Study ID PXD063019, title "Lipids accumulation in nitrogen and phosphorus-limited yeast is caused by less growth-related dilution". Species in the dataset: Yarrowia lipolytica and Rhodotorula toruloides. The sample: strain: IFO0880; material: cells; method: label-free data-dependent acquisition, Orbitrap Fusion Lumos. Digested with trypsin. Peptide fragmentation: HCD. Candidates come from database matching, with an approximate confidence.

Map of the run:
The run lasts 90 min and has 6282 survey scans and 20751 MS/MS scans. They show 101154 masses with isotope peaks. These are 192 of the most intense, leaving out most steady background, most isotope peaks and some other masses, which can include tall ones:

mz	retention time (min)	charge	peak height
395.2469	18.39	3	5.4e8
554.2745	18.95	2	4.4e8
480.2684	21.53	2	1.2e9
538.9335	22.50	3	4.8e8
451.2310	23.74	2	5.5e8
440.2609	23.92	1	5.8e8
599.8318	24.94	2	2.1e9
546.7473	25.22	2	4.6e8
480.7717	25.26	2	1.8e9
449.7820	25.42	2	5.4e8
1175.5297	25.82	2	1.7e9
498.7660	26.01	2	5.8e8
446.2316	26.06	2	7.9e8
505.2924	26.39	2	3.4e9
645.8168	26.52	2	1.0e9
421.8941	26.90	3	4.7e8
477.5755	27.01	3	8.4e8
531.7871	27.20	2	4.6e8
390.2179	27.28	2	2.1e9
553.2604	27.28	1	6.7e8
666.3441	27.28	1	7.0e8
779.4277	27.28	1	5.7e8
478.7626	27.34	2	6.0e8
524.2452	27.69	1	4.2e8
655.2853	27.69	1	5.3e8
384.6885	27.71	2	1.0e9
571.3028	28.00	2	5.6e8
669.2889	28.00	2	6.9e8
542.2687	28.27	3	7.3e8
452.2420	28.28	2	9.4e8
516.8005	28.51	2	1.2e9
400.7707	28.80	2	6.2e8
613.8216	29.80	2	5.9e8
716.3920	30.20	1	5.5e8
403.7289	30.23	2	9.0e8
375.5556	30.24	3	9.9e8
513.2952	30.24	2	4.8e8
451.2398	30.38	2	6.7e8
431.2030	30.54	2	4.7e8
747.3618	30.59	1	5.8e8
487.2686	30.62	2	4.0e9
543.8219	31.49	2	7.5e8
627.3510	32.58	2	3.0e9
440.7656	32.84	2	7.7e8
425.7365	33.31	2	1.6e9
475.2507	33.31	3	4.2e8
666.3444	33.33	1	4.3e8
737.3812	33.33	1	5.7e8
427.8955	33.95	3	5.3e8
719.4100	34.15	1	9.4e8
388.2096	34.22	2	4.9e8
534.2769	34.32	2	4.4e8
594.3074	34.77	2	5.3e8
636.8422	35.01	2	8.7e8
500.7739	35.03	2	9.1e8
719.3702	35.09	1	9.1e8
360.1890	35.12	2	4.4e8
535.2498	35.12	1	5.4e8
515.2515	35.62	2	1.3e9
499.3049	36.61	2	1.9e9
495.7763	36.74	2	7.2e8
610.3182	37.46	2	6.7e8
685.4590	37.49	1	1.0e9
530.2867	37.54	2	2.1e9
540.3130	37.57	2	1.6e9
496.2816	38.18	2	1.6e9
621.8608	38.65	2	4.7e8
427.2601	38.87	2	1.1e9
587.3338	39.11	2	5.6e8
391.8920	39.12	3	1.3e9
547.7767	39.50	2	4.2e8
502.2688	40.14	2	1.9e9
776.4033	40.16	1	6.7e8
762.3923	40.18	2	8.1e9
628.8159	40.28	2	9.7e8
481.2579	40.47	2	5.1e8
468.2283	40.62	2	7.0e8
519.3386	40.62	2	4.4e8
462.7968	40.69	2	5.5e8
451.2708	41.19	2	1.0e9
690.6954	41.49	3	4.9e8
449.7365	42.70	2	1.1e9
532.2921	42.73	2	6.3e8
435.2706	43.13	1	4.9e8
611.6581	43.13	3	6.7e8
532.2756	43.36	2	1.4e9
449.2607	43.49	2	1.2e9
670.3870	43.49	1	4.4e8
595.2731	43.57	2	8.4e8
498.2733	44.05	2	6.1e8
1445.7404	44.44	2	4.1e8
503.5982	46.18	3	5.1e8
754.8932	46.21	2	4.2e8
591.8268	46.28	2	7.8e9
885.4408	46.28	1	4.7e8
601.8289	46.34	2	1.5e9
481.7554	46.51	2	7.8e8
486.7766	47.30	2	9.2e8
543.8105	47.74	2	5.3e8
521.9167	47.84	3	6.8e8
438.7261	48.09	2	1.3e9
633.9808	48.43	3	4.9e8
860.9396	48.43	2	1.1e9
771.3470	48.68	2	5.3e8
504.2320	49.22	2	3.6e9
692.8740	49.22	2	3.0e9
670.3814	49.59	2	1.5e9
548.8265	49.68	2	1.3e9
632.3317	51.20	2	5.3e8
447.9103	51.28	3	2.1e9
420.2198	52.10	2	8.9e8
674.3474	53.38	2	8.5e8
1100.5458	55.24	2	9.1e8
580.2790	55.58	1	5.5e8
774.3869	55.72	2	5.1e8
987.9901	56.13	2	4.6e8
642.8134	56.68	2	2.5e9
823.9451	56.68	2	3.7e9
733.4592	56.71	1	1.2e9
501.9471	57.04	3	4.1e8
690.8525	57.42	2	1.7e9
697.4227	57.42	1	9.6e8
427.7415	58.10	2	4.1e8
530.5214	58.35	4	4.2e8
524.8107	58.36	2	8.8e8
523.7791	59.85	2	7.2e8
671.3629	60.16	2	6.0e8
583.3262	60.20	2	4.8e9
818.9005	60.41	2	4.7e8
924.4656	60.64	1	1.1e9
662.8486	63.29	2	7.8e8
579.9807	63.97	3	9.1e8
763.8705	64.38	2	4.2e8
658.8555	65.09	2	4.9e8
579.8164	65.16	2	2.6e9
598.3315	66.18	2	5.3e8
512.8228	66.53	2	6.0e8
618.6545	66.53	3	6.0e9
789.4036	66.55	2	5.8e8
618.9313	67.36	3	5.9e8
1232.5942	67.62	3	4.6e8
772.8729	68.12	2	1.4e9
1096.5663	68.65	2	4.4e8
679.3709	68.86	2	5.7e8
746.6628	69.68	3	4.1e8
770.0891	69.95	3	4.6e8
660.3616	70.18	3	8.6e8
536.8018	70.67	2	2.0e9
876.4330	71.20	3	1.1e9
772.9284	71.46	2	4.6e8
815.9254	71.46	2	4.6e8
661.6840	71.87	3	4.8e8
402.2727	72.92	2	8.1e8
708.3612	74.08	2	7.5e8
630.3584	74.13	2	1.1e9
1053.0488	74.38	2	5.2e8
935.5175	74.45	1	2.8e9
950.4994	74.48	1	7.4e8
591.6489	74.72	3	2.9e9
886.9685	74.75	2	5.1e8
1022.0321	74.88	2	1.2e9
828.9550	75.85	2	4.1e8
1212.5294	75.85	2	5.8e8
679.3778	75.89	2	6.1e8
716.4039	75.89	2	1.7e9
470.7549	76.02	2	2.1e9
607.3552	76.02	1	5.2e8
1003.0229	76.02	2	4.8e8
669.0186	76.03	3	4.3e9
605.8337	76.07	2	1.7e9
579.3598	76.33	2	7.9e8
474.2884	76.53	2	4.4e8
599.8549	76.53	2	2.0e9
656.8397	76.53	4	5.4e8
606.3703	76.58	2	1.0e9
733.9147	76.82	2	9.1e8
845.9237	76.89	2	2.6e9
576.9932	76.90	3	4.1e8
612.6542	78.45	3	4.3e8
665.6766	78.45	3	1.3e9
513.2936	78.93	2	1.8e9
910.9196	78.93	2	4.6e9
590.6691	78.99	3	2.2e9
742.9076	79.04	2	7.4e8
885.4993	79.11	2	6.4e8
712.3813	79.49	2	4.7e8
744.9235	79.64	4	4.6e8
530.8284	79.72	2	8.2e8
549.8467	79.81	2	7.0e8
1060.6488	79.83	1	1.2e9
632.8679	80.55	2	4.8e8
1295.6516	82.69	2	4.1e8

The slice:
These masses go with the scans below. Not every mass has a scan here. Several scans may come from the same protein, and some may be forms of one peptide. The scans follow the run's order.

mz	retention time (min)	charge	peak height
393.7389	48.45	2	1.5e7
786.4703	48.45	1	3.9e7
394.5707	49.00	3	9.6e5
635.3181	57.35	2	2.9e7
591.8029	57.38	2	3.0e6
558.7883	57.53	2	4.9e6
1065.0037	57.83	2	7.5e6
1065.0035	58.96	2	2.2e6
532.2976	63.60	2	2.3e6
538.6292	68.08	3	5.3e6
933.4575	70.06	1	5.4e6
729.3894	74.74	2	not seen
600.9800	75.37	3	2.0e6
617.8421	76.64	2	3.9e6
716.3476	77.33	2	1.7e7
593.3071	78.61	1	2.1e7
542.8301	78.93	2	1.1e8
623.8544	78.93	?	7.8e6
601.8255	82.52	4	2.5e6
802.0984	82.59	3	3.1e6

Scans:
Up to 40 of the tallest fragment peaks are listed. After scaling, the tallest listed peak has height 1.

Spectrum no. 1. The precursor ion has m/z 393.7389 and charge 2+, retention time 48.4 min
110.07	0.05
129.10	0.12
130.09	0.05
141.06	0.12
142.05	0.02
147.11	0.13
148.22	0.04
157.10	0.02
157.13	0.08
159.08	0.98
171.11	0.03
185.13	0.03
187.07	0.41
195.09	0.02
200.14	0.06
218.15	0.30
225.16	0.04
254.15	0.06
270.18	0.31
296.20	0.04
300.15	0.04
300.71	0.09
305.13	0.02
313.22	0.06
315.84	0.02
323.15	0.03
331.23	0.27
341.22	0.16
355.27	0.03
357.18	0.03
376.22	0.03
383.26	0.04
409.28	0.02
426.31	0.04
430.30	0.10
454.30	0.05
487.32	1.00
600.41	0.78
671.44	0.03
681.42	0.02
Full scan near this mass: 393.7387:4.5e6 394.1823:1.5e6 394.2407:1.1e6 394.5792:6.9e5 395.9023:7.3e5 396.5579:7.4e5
Candidate: DALGVLAK, probability 0.99
Explained peaks: y1-H2O 129.10, y1-NH3 130.09, y1 147.11, GV internal 157.10, AL-CO internal 157.13, a2 159.08, LG internal 171.11, AL internal 185.13, b2 187.07, y2-H2O 200.14, y2 218.15, LGV internal 270.18, b3 300.15, y6²⁺ 300.71, y3-H2O 313.22, y3 331.23, ALGV internal 341.22, b4 357.18, LGVL internal 383.26, y4 430.30, y5 487.32, y6 600.41, y7 671.44

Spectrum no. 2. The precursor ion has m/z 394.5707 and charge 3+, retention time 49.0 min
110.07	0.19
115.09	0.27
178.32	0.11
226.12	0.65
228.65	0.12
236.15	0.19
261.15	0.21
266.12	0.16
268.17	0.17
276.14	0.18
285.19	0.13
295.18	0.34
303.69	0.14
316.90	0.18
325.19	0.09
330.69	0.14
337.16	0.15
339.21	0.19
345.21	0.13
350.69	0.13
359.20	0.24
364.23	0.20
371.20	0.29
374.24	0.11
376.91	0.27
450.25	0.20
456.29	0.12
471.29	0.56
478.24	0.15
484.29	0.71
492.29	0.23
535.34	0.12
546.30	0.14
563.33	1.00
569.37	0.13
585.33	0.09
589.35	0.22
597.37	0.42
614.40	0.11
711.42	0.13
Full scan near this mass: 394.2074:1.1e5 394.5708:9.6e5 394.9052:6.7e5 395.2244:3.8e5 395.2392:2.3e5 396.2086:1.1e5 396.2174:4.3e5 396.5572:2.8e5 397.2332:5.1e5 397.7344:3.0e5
Candidate: VRDLLNPLNK, probability 0.99
Explained peaks: y4²⁺ 236.15, y2 261.15, LNP internal 325.19, b3 371.20, y3 374.24, a4 456.29, y4 471.29, b4 484.29, a5 569.37, y5 585.33, b5 597.37, b6 711.42

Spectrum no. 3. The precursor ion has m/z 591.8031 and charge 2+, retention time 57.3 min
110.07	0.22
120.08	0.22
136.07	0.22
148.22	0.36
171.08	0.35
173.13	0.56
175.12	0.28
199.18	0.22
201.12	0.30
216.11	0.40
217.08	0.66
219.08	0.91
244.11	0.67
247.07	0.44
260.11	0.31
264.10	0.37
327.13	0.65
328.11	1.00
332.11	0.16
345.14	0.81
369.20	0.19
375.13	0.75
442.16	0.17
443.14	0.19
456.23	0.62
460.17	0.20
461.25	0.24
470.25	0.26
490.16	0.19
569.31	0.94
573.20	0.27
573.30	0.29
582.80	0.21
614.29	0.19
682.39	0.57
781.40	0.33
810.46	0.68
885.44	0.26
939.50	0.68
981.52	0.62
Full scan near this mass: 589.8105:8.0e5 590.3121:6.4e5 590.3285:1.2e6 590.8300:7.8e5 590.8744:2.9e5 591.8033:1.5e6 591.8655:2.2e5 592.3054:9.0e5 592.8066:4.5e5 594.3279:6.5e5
Candidate: GWEQLLSGHR, probability 0.99
Explained peaks: H immonium 110.07, y1 175.12, a2 216.11, b2 244.11, y3 369.20, y4 456.23, y8-H2O²⁺ 461.25, y8²⁺ 470.25, y5 569.31, prec-H2O²⁺ 582.80, b5 614.29, y6 682.39, y7 810.46, y8 939.50

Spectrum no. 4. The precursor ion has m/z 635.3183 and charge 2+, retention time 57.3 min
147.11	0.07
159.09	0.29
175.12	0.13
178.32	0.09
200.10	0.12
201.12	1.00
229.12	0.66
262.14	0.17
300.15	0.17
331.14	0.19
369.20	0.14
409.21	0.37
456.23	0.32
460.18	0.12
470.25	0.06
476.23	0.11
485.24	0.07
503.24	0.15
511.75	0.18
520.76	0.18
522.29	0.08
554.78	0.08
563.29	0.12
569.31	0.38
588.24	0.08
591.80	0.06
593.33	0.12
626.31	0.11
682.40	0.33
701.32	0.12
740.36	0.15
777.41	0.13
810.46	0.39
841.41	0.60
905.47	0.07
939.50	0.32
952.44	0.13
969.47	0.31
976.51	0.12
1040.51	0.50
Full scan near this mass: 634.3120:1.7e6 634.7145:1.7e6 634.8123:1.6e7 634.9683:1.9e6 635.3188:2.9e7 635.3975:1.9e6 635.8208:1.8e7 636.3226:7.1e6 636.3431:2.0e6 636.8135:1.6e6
Compared with scan 3, the neutral mass is about 87.03 Da heavier. The peaks in common include scan 3's y1, y3, y4, y5, y6, y7, y8 and y8²⁺. Shifted by that mass: that scan's b2 to 331.14 (b3 here), b5 to 701.32 (b6 here).
Candidate: SGWEQLLSGHR, probability 0.99
Explained peaks: W immonium 159.09, y1 175.12, b3 331.14, y3 369.20, y4 456.23, b4 460.18, y8²⁺ 470.25, y9-NH3²⁺ 554.78, y9²⁺ 563.29, y5 569.31, b5 588.24, y10²⁺ 591.80, prec-H2O²⁺ 626.31, y6 682.40, b6 701.32, y7 810.46, y8 939.50
Probably mixed in: DLAQTM(+15.99)AIFDK [z=2] - y1 147.11, b2 229.12, y2 262.14, b3 300.15, y3 409.21, y4 522.29, y5 593.33, y6 740.36, y7 841.41, y8 969.47, y9 1040.51

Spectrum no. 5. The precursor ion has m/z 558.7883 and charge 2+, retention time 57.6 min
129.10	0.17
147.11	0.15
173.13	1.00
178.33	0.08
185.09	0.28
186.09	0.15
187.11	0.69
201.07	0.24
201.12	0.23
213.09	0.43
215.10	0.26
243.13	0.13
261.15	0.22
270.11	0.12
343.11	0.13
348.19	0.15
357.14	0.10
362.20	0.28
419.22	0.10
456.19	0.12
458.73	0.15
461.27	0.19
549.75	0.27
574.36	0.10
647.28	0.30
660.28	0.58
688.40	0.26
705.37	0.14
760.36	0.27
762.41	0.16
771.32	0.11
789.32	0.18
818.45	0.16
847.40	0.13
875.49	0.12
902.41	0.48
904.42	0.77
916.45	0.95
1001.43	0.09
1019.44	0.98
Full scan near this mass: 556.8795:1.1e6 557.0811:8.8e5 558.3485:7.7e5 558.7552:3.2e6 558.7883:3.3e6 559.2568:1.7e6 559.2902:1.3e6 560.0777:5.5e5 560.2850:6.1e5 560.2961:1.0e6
Candidate: SLC(+125.05)NLVTNK, probability 0.99
Explained peaks: y1-H2O 129.10, y1 147.11, a2 173.13, b2 201.12, y2 261.15, y3 362.20, LC(+125.05)N internal 456.19, y7²⁺ 458.73, y4 461.27, y5 574.36, y6 688.40, y7 916.45

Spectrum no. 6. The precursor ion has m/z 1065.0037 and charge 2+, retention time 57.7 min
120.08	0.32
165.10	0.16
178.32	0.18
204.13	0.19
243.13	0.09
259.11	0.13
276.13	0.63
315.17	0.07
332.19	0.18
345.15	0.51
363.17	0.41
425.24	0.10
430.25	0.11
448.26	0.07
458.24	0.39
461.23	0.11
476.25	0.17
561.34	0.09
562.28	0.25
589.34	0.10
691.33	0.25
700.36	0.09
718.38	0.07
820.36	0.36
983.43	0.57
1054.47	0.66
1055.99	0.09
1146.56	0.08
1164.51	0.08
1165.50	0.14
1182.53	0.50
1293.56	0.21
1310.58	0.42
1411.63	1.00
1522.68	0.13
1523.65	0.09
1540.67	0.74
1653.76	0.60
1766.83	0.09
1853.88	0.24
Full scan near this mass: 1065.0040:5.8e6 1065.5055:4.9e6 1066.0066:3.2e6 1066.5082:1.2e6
Candidate: FQSILETQQAYEETEQGK, probability 0.99
Explained peaks: F immonium 120.08, y2 204.13, LE internal 243.13, b2-NH3 259.11, b2 276.13, y3-NH3 315.17, y3 332.19, b3-H2O 345.15, b3 363.17, a4 448.26, b4-H2O 458.24, y4 461.23, b4 476.25, a5 561.34, y5 562.28, b5 589.34, y6 691.33, b6-H2O 700.36, b6 718.38, y7 820.36, y8 983.43, y9 1054.47, prec-H2O²⁺ 1055.99, b10 1146.56, y10-H2O 1164.51, y10-NH3 1165.50, y10 1182.53, y11-NH3 1293.56, y11 1310.58, y12 1411.63, y13-NH3 1523.65, y13 1540.67, y14 1653.76, y15 1766.83, y16 1853.88

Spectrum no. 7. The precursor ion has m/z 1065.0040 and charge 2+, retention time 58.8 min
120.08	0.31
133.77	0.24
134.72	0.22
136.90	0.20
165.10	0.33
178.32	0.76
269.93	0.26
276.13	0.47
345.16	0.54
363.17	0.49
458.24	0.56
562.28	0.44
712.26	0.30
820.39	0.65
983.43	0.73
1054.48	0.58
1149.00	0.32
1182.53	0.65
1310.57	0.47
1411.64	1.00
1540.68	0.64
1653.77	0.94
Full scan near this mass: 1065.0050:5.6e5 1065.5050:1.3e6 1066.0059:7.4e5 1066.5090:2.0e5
Same precursor as scan 6. Shared peaks include scan 6's y5, y8, y9, y10, y11, y12, y13 and y14.
Candidate: FQSILETQQAYEETEQGK, probability 0.99
Explained peaks: F immonium 120.08, b2 276.13, b3-H2O 345.16, b3 363.17, b4-H2O 458.24, y5 562.28, y8 983.43, y9 1054.48, y10 1182.53, y11 1310.57, y12 1411.64, y13 1540.68, y14 1653.77

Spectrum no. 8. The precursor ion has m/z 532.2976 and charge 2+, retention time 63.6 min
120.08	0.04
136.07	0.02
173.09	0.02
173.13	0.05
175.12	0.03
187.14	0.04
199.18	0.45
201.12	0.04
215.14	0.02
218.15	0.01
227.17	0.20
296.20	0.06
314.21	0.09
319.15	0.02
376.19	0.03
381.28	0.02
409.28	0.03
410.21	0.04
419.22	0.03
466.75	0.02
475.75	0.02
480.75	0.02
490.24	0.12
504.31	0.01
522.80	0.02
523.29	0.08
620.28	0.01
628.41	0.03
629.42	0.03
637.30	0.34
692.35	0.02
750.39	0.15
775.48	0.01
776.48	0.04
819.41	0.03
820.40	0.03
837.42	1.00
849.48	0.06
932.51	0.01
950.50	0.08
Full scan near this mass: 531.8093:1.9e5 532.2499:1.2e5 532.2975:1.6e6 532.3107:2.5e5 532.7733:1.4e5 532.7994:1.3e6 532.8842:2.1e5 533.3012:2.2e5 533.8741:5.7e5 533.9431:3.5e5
Candidate: LLSLFNSNR, probability 0.99
Explained peaks: F immonium 120.08, LS-CO internal 173.13, y1 175.12, a2 199.18, LS internal 201.12, b2 227.17, b3-H2O 296.20, b3 314.21, y5²⁺ 319.15, y3 376.19, b4-H2O 409.28, y7-H2O²⁺ 410.21, y7²⁺ 419.22, y8-H2O²⁺ 466.75, y8²⁺ 475.75, y4 490.24, prec-H2O²⁺ 523.29, y5-NH3 620.28, y5 637.30, y6 750.39, y7-H2O 819.41, y7-NH3 820.40, y7 837.42, y8 950.50

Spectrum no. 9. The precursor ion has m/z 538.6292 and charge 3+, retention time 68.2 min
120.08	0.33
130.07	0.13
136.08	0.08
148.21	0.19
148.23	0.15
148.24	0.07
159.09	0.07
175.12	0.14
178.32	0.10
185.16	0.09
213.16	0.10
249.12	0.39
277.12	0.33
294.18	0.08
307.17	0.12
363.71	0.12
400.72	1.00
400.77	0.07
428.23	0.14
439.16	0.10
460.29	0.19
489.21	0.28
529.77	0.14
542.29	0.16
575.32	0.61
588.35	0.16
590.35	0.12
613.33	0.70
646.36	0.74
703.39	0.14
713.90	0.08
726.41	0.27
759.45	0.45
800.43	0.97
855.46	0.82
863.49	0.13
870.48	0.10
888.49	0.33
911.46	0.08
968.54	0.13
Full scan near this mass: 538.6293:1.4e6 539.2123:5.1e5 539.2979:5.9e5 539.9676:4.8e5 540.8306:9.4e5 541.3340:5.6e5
Candidate: RWAQALELADTALR, probability 0.99
Explained peaks: W immonium 159.09, y1 175.12, b5²⁺ 307.17, b6²⁺ 363.71, b7²⁺ 428.23, y4 460.29, b4 542.29, y5 575.32, b5 613.33, y6 646.36, b6 726.41, y7 759.45, b7 855.46, y8-H2O 870.48, y8 888.49, b8 968.54

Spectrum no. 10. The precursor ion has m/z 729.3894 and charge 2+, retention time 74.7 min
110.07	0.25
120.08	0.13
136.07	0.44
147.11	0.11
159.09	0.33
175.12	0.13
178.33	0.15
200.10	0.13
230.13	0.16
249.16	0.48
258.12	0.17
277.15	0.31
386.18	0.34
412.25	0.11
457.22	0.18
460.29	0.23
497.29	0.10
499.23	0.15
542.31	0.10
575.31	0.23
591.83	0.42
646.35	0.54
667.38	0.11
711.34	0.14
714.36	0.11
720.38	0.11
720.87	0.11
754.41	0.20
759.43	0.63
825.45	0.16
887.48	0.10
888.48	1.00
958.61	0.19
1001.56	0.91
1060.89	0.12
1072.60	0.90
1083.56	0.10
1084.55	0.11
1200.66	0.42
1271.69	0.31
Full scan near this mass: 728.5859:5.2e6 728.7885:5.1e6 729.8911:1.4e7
Against scan 9, this peptide measures about 156.10 Da lighter. Shared peaks include that scan's y1, y4, y5, y6, y7 and y8. Shifted by that mass: that scan's b4 to 386.18 (b3 here), b5 to 457.22 (b4 here).
Candidate: WAQALELADTALR, probability 0.99
Explained peaks: W immonium 159.09, y1 175.12, AQ internal 200.10, a2 230.13, b2 258.12, b3 386.18, b4 457.22, y4 460.29, y5 575.31, y11-H2O²⁺ 591.83, y6 646.35, prec-H2O²⁺ 720.38, prec-NH3²⁺ 720.87, y7 759.43, y8 888.48, y9 1001.56, y10 1072.60, y11 1200.66, y12 1271.69

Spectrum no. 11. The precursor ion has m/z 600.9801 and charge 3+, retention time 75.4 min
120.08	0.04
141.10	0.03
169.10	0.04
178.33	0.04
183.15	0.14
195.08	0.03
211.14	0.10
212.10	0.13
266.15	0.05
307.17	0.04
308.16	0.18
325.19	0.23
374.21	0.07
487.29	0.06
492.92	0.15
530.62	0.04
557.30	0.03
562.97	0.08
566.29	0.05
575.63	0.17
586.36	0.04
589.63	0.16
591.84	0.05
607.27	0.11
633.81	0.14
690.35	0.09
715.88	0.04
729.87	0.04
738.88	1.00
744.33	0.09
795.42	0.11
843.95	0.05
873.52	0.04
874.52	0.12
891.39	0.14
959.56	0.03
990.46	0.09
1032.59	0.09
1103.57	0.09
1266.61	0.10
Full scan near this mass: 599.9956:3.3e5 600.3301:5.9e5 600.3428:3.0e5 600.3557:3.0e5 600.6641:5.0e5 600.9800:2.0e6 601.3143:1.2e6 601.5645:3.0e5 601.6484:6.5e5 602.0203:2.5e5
Candidate: no confident match

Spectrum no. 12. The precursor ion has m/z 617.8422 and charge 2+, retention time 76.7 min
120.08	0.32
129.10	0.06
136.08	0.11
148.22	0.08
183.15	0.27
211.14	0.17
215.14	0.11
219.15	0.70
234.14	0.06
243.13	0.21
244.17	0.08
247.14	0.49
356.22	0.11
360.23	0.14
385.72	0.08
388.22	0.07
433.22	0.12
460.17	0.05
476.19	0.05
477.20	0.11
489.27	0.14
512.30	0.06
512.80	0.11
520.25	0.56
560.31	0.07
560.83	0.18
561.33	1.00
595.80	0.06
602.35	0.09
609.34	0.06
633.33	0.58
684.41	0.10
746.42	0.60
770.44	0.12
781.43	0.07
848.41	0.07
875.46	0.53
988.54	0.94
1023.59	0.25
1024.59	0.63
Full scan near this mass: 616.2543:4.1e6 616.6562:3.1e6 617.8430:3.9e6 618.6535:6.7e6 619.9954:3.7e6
Candidate: FVLELLSNSGR, probability 0.99
Explained peaks: F immonium 120.08, LE-CO internal 215.14, a2 219.15, LE internal 243.13, b2 247.14, LEL internal 356.22, b3 360.23, y4 433.22, b4 489.27, y5 520.25, b5 602.35, y6 633.33, y7 746.42, y8 875.46, y9 988.54

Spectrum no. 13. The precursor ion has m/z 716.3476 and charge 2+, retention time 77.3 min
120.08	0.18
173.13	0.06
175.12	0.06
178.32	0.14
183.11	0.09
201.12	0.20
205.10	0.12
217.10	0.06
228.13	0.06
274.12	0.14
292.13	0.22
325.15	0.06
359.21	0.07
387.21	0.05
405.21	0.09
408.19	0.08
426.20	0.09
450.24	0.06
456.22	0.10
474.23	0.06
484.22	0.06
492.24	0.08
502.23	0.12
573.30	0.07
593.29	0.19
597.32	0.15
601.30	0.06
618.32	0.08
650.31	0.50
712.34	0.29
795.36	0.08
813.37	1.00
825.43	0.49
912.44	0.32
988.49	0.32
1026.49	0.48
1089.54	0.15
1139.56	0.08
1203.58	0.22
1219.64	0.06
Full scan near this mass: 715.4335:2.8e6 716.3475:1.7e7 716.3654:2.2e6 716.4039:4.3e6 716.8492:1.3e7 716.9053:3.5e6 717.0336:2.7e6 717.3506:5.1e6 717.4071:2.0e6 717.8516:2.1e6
Candidate: EVNTYLDFFQR, probability 0.99
Explained peaks: F immonium 120.08, y1 175.12, a2 201.12, b3-H2O 325.15, b4-H2O 426.20, y3 450.24, y9-H2O²⁺ 593.29, y4 597.32, y5 712.34, y6 825.43, y7 988.49, y8 1089.54, y9 1203.58

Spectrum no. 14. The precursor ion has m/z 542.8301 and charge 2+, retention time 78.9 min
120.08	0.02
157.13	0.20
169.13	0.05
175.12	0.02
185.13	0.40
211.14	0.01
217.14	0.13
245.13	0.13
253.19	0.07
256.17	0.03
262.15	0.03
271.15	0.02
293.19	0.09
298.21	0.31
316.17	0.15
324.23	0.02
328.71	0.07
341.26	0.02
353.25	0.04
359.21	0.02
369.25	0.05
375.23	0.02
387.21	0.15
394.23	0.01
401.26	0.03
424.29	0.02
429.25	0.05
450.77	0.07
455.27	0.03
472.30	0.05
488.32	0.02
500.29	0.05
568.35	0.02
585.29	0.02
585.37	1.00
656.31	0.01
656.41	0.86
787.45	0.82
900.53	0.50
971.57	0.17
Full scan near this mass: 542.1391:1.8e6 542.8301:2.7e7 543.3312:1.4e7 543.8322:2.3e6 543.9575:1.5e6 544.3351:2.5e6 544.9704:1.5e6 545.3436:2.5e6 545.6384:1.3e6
Candidate: LALMAPLLSR, probability 0.99
Explained peaks: a2 157.13, y1 175.12, b2 185.13, PL internal 211.14, LM-CO internal 217.14, LM internal 245.13, y2 262.15, y5²⁺ 293.19, b3 298.21, ALM internal 316.17, PLL internal 324.23, y6²⁺ 328.71, y3 375.23, ALMA internal 387.21, y7²⁺ 394.23, a4 401.26, b4 429.25, y8²⁺ 450.77, a5 472.30, y4 488.32, b5 500.29, y5-NH3 568.35, y5 585.37, y6 656.41, y7 787.45, y8 900.53, y9 971.57

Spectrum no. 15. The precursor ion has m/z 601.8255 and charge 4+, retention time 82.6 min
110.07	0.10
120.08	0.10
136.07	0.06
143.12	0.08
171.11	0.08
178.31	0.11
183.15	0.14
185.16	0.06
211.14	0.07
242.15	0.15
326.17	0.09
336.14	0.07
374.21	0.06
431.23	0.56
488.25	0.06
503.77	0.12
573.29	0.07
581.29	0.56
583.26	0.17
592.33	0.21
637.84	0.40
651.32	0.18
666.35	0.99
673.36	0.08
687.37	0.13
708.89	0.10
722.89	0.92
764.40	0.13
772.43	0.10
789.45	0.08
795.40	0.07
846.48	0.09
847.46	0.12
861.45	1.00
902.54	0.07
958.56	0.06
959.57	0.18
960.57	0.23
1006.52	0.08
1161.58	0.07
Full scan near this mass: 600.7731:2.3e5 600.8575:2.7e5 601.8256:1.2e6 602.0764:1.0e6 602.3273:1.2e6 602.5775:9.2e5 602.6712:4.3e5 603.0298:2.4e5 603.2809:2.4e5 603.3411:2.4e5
Candidate: AVPHRPGYQPLDLVPLYC(+125.05)LK, probability 0.90
Explained peaks: H immonium 110.07, Y immonium 136.07, a2 143.12, b2 171.11, PL-CO internal 183.15, PL internal 211.14, PLD internal 326.17, PLY internal 374.21, y6²⁺ 431.23, y3 488.25, b9²⁺ 503.77, y4 651.32, b12²⁺ 666.35, b13²⁺ 722.89, y5 764.40, b14²⁺ 772.43, y6 861.45, b9 1006.52

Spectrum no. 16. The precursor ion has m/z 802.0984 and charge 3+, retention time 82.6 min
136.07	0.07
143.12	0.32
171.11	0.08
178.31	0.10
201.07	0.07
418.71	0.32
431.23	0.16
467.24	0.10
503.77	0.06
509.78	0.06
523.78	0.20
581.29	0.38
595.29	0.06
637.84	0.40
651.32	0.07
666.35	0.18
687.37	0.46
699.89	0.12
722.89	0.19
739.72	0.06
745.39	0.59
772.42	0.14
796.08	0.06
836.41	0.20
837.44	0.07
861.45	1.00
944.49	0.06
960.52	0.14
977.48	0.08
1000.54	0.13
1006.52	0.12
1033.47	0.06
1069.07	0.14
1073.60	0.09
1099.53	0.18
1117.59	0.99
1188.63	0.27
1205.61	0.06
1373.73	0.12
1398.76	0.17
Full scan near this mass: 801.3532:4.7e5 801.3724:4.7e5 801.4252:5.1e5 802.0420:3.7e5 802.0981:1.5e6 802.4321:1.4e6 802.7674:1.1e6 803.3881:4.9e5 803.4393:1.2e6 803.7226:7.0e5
Same neutral mass as scan 15, in a different charge state and at about the same time. The peaks in common include that scan's b9, b9²⁺, b12²⁺, b13²⁺, b14²⁺, y4, y6 and y6²⁺.
Candidate: AVPHRPGYQPLDLVPLYC(+125.05)LK, probability 0.90
Explained peaks: Y immonium 136.07, a2 143.12, b2 171.11, y6²⁺ 431.23, b9²⁺ 503.77, y4 651.32, b12²⁺ 666.35, y11²⁺ 699.89, b13²⁺ 722.89, y18³⁺ 745.39, b14²⁺ 772.42, prec-H2O³⁺ 796.08, y6 861.45, y7 960.52, y16²⁺ 1000.54, b9 1006.52, y17²⁺ 1069.07, y8 1073.60, y18²⁺ 1117.59, y9 1188.63, y11 1398.76

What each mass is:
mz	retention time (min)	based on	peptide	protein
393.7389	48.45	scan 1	DALGVLAK	BY PROTMAP: gi|472580707|gb|EMS18485.1| Pol II transcription elongation factor [Rhodosporidium toruloides NP11] gi|647402933|emb|CDR49121.1| RHTO0S23e01068g1_1 [Rhodosporidium toruloides] (A0A0K3C6C1)
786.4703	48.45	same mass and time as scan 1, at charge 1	DALGVLAK	BY PROTMAP: gi|472580707|gb|EMS18485.1| Pol II transcription elongation factor [Rhodosporidium toruloides NP11] gi|647402933|emb|CDR49121.1| RHTO0S23e01068g1_1 [Rhodosporidium toruloides] (A0A0K3C6C1)
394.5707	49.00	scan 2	VRDLLNPLNK	BY PROTMAP: gi|647402938|emb|CDR49126.1| RHTO0S23e01178g1_1 [Rhodosporidium toruloides] (A0A0K3C6B6)
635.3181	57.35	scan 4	SGWEQLLSGHR	BY PROTMAP: gi|472580707|gb|EMS18485.1| Pol II transcription elongation factor [Rhodosporidium toruloides NP11] gi|647402933|emb|CDR49121.1| RHTO0S23e01068g1_1 [Rhodosporidium toruloides] (A0A0K3C6C1)
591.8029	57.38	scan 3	GWEQLLSGHR	BY PROTMAP: gi|472580707|gb|EMS18485.1| Pol II transcription elongation factor [Rhodosporidium toruloides NP11] gi|647402933|emb|CDR49121.1| RHTO0S23e01068g1_1 [Rhodosporidium toruloides] (A0A0K3C6C1)
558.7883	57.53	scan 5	SLC(+125.05)NLVTNK	Elongation factor 3 (A0A0K3CMT4)
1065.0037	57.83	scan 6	FQSILETQQAYEETEQGK	BY PROTMAP: gi|472580707|gb|EMS18485.1| Pol II transcription elongation factor [Rhodosporidium toruloides NP11] gi|647402933|emb|CDR49121.1| RHTO0S23e01068g1_1 [Rhodosporidium toruloides] (A0A0K3C6C1)
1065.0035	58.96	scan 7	FQSILETQQAYEETEQGK	BY PROTMAP: gi|472580707|gb|EMS18485.1| Pol II transcription elongation factor [Rhodosporidium toruloides NP11] gi|647402933|emb|CDR49121.1| RHTO0S23e01068g1_1 [Rhodosporidium toruloides] (A0A0K3C6C1)
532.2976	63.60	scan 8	LLSLFNSNR	BY PROTMAP: gi|647402938|emb|CDR49126.1| RHTO0S23e01178g1_1 [Rhodosporidium toruloides] (A0A0K3C6B6)
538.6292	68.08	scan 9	RWAQALELADTALR	BY PROTMAP: gi|472580707|gb|EMS18485.1| Pol II transcription elongation factor [Rhodosporidium toruloides NP11] gi|647402933|emb|CDR49121.1| RHTO0S23e01068g1_1 [Rhodosporidium toruloides] (A0A0K3C6C1)
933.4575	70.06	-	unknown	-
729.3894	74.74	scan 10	WAQALELADTALR	BY PROTMAP: gi|472580707|gb|EMS18485.1| Pol II transcription elongation factor [Rhodosporidium toruloides NP11] gi|647402933|emb|CDR49121.1| RHTO0S23e01068g1_1 [Rhodosporidium toruloides] (A0A0K3C6C1)
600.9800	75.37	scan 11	unknown	-
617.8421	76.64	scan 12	FVLELLSNSGR	BY PROTMAP: gi|647402938|emb|CDR49126.1| RHTO0S23e01178g1_1 [Rhodosporidium toruloides] (A0A0K3C6B6)
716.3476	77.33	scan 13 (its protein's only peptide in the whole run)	EVNTYLDFFQR	Rho GTPase activation protein domain containing protein (A0A511KFB5) (rests on one peptide)
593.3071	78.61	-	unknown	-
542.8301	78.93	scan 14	LALMAPLLSR	Elongation factor 3 (A0A0K3CMT4)
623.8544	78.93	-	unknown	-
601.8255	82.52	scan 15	AVPHRPGYQPLDLVPLYC(+125.05)LK	BY PROTMAP: gi|472580707|gb|EMS18485.1| Pol II transcription elongation factor [Rhodosporidium toruloides NP11] gi|647402933|emb|CDR49121.1| RHTO0S23e01068g1_1 [Rhodosporidium toruloides] (A0A0K3C6C1)
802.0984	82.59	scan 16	AVPHRPGYQPLDLVPLYC(+125.05)LK	BY PROTMAP: gi|472580707|gb|EMS18485.1| Pol II transcription elongation factor [Rhodosporidium toruloides NP11] gi|647402933|emb|CDR49121.1| RHTO0S23e01068g1_1 [Rhodosporidium toruloides] (A0A0K3C6C1)

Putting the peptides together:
- Scans 1, 3, 4, 6, 7, 9, 10, 15 and 16: 7 peptides of BY PROTMAP: gi|472580707|gb|EMS18485.1| Pol II transcription elongation factor [Rhodosporidium toruloides NP11] gi|647402933|emb|CDR49121.1| RHTO0S23e01068g1_1 [Rhodosporidium toruloides] (FGENESH: predicted gene_1.53, A0A0K3C6C1). These scans cover residues 83-116, 679-689, 863-870 and 1031-1048 of its 1222 residues.
- Scans 2, 8 and 12: 3 peptides of BY PROTMAP: gi|647402938|emb|CDR49126.1| RHTO0S23e01178g1_1 [Rhodosporidium toruloides] (FGENESH: predicted gene_1.48, A0A0K3C6B6). These scans cover residues 166-175, 1238-1248 and 1365-1373 of its 1628 residues.
- Scans 5 and 14: 2 peptides of Elongation factor 3 (FGENESH: predicted gene_12.28, A0A0K3CMT4). These scans cover residues 223-231 and 272-281 of its 1073 residues.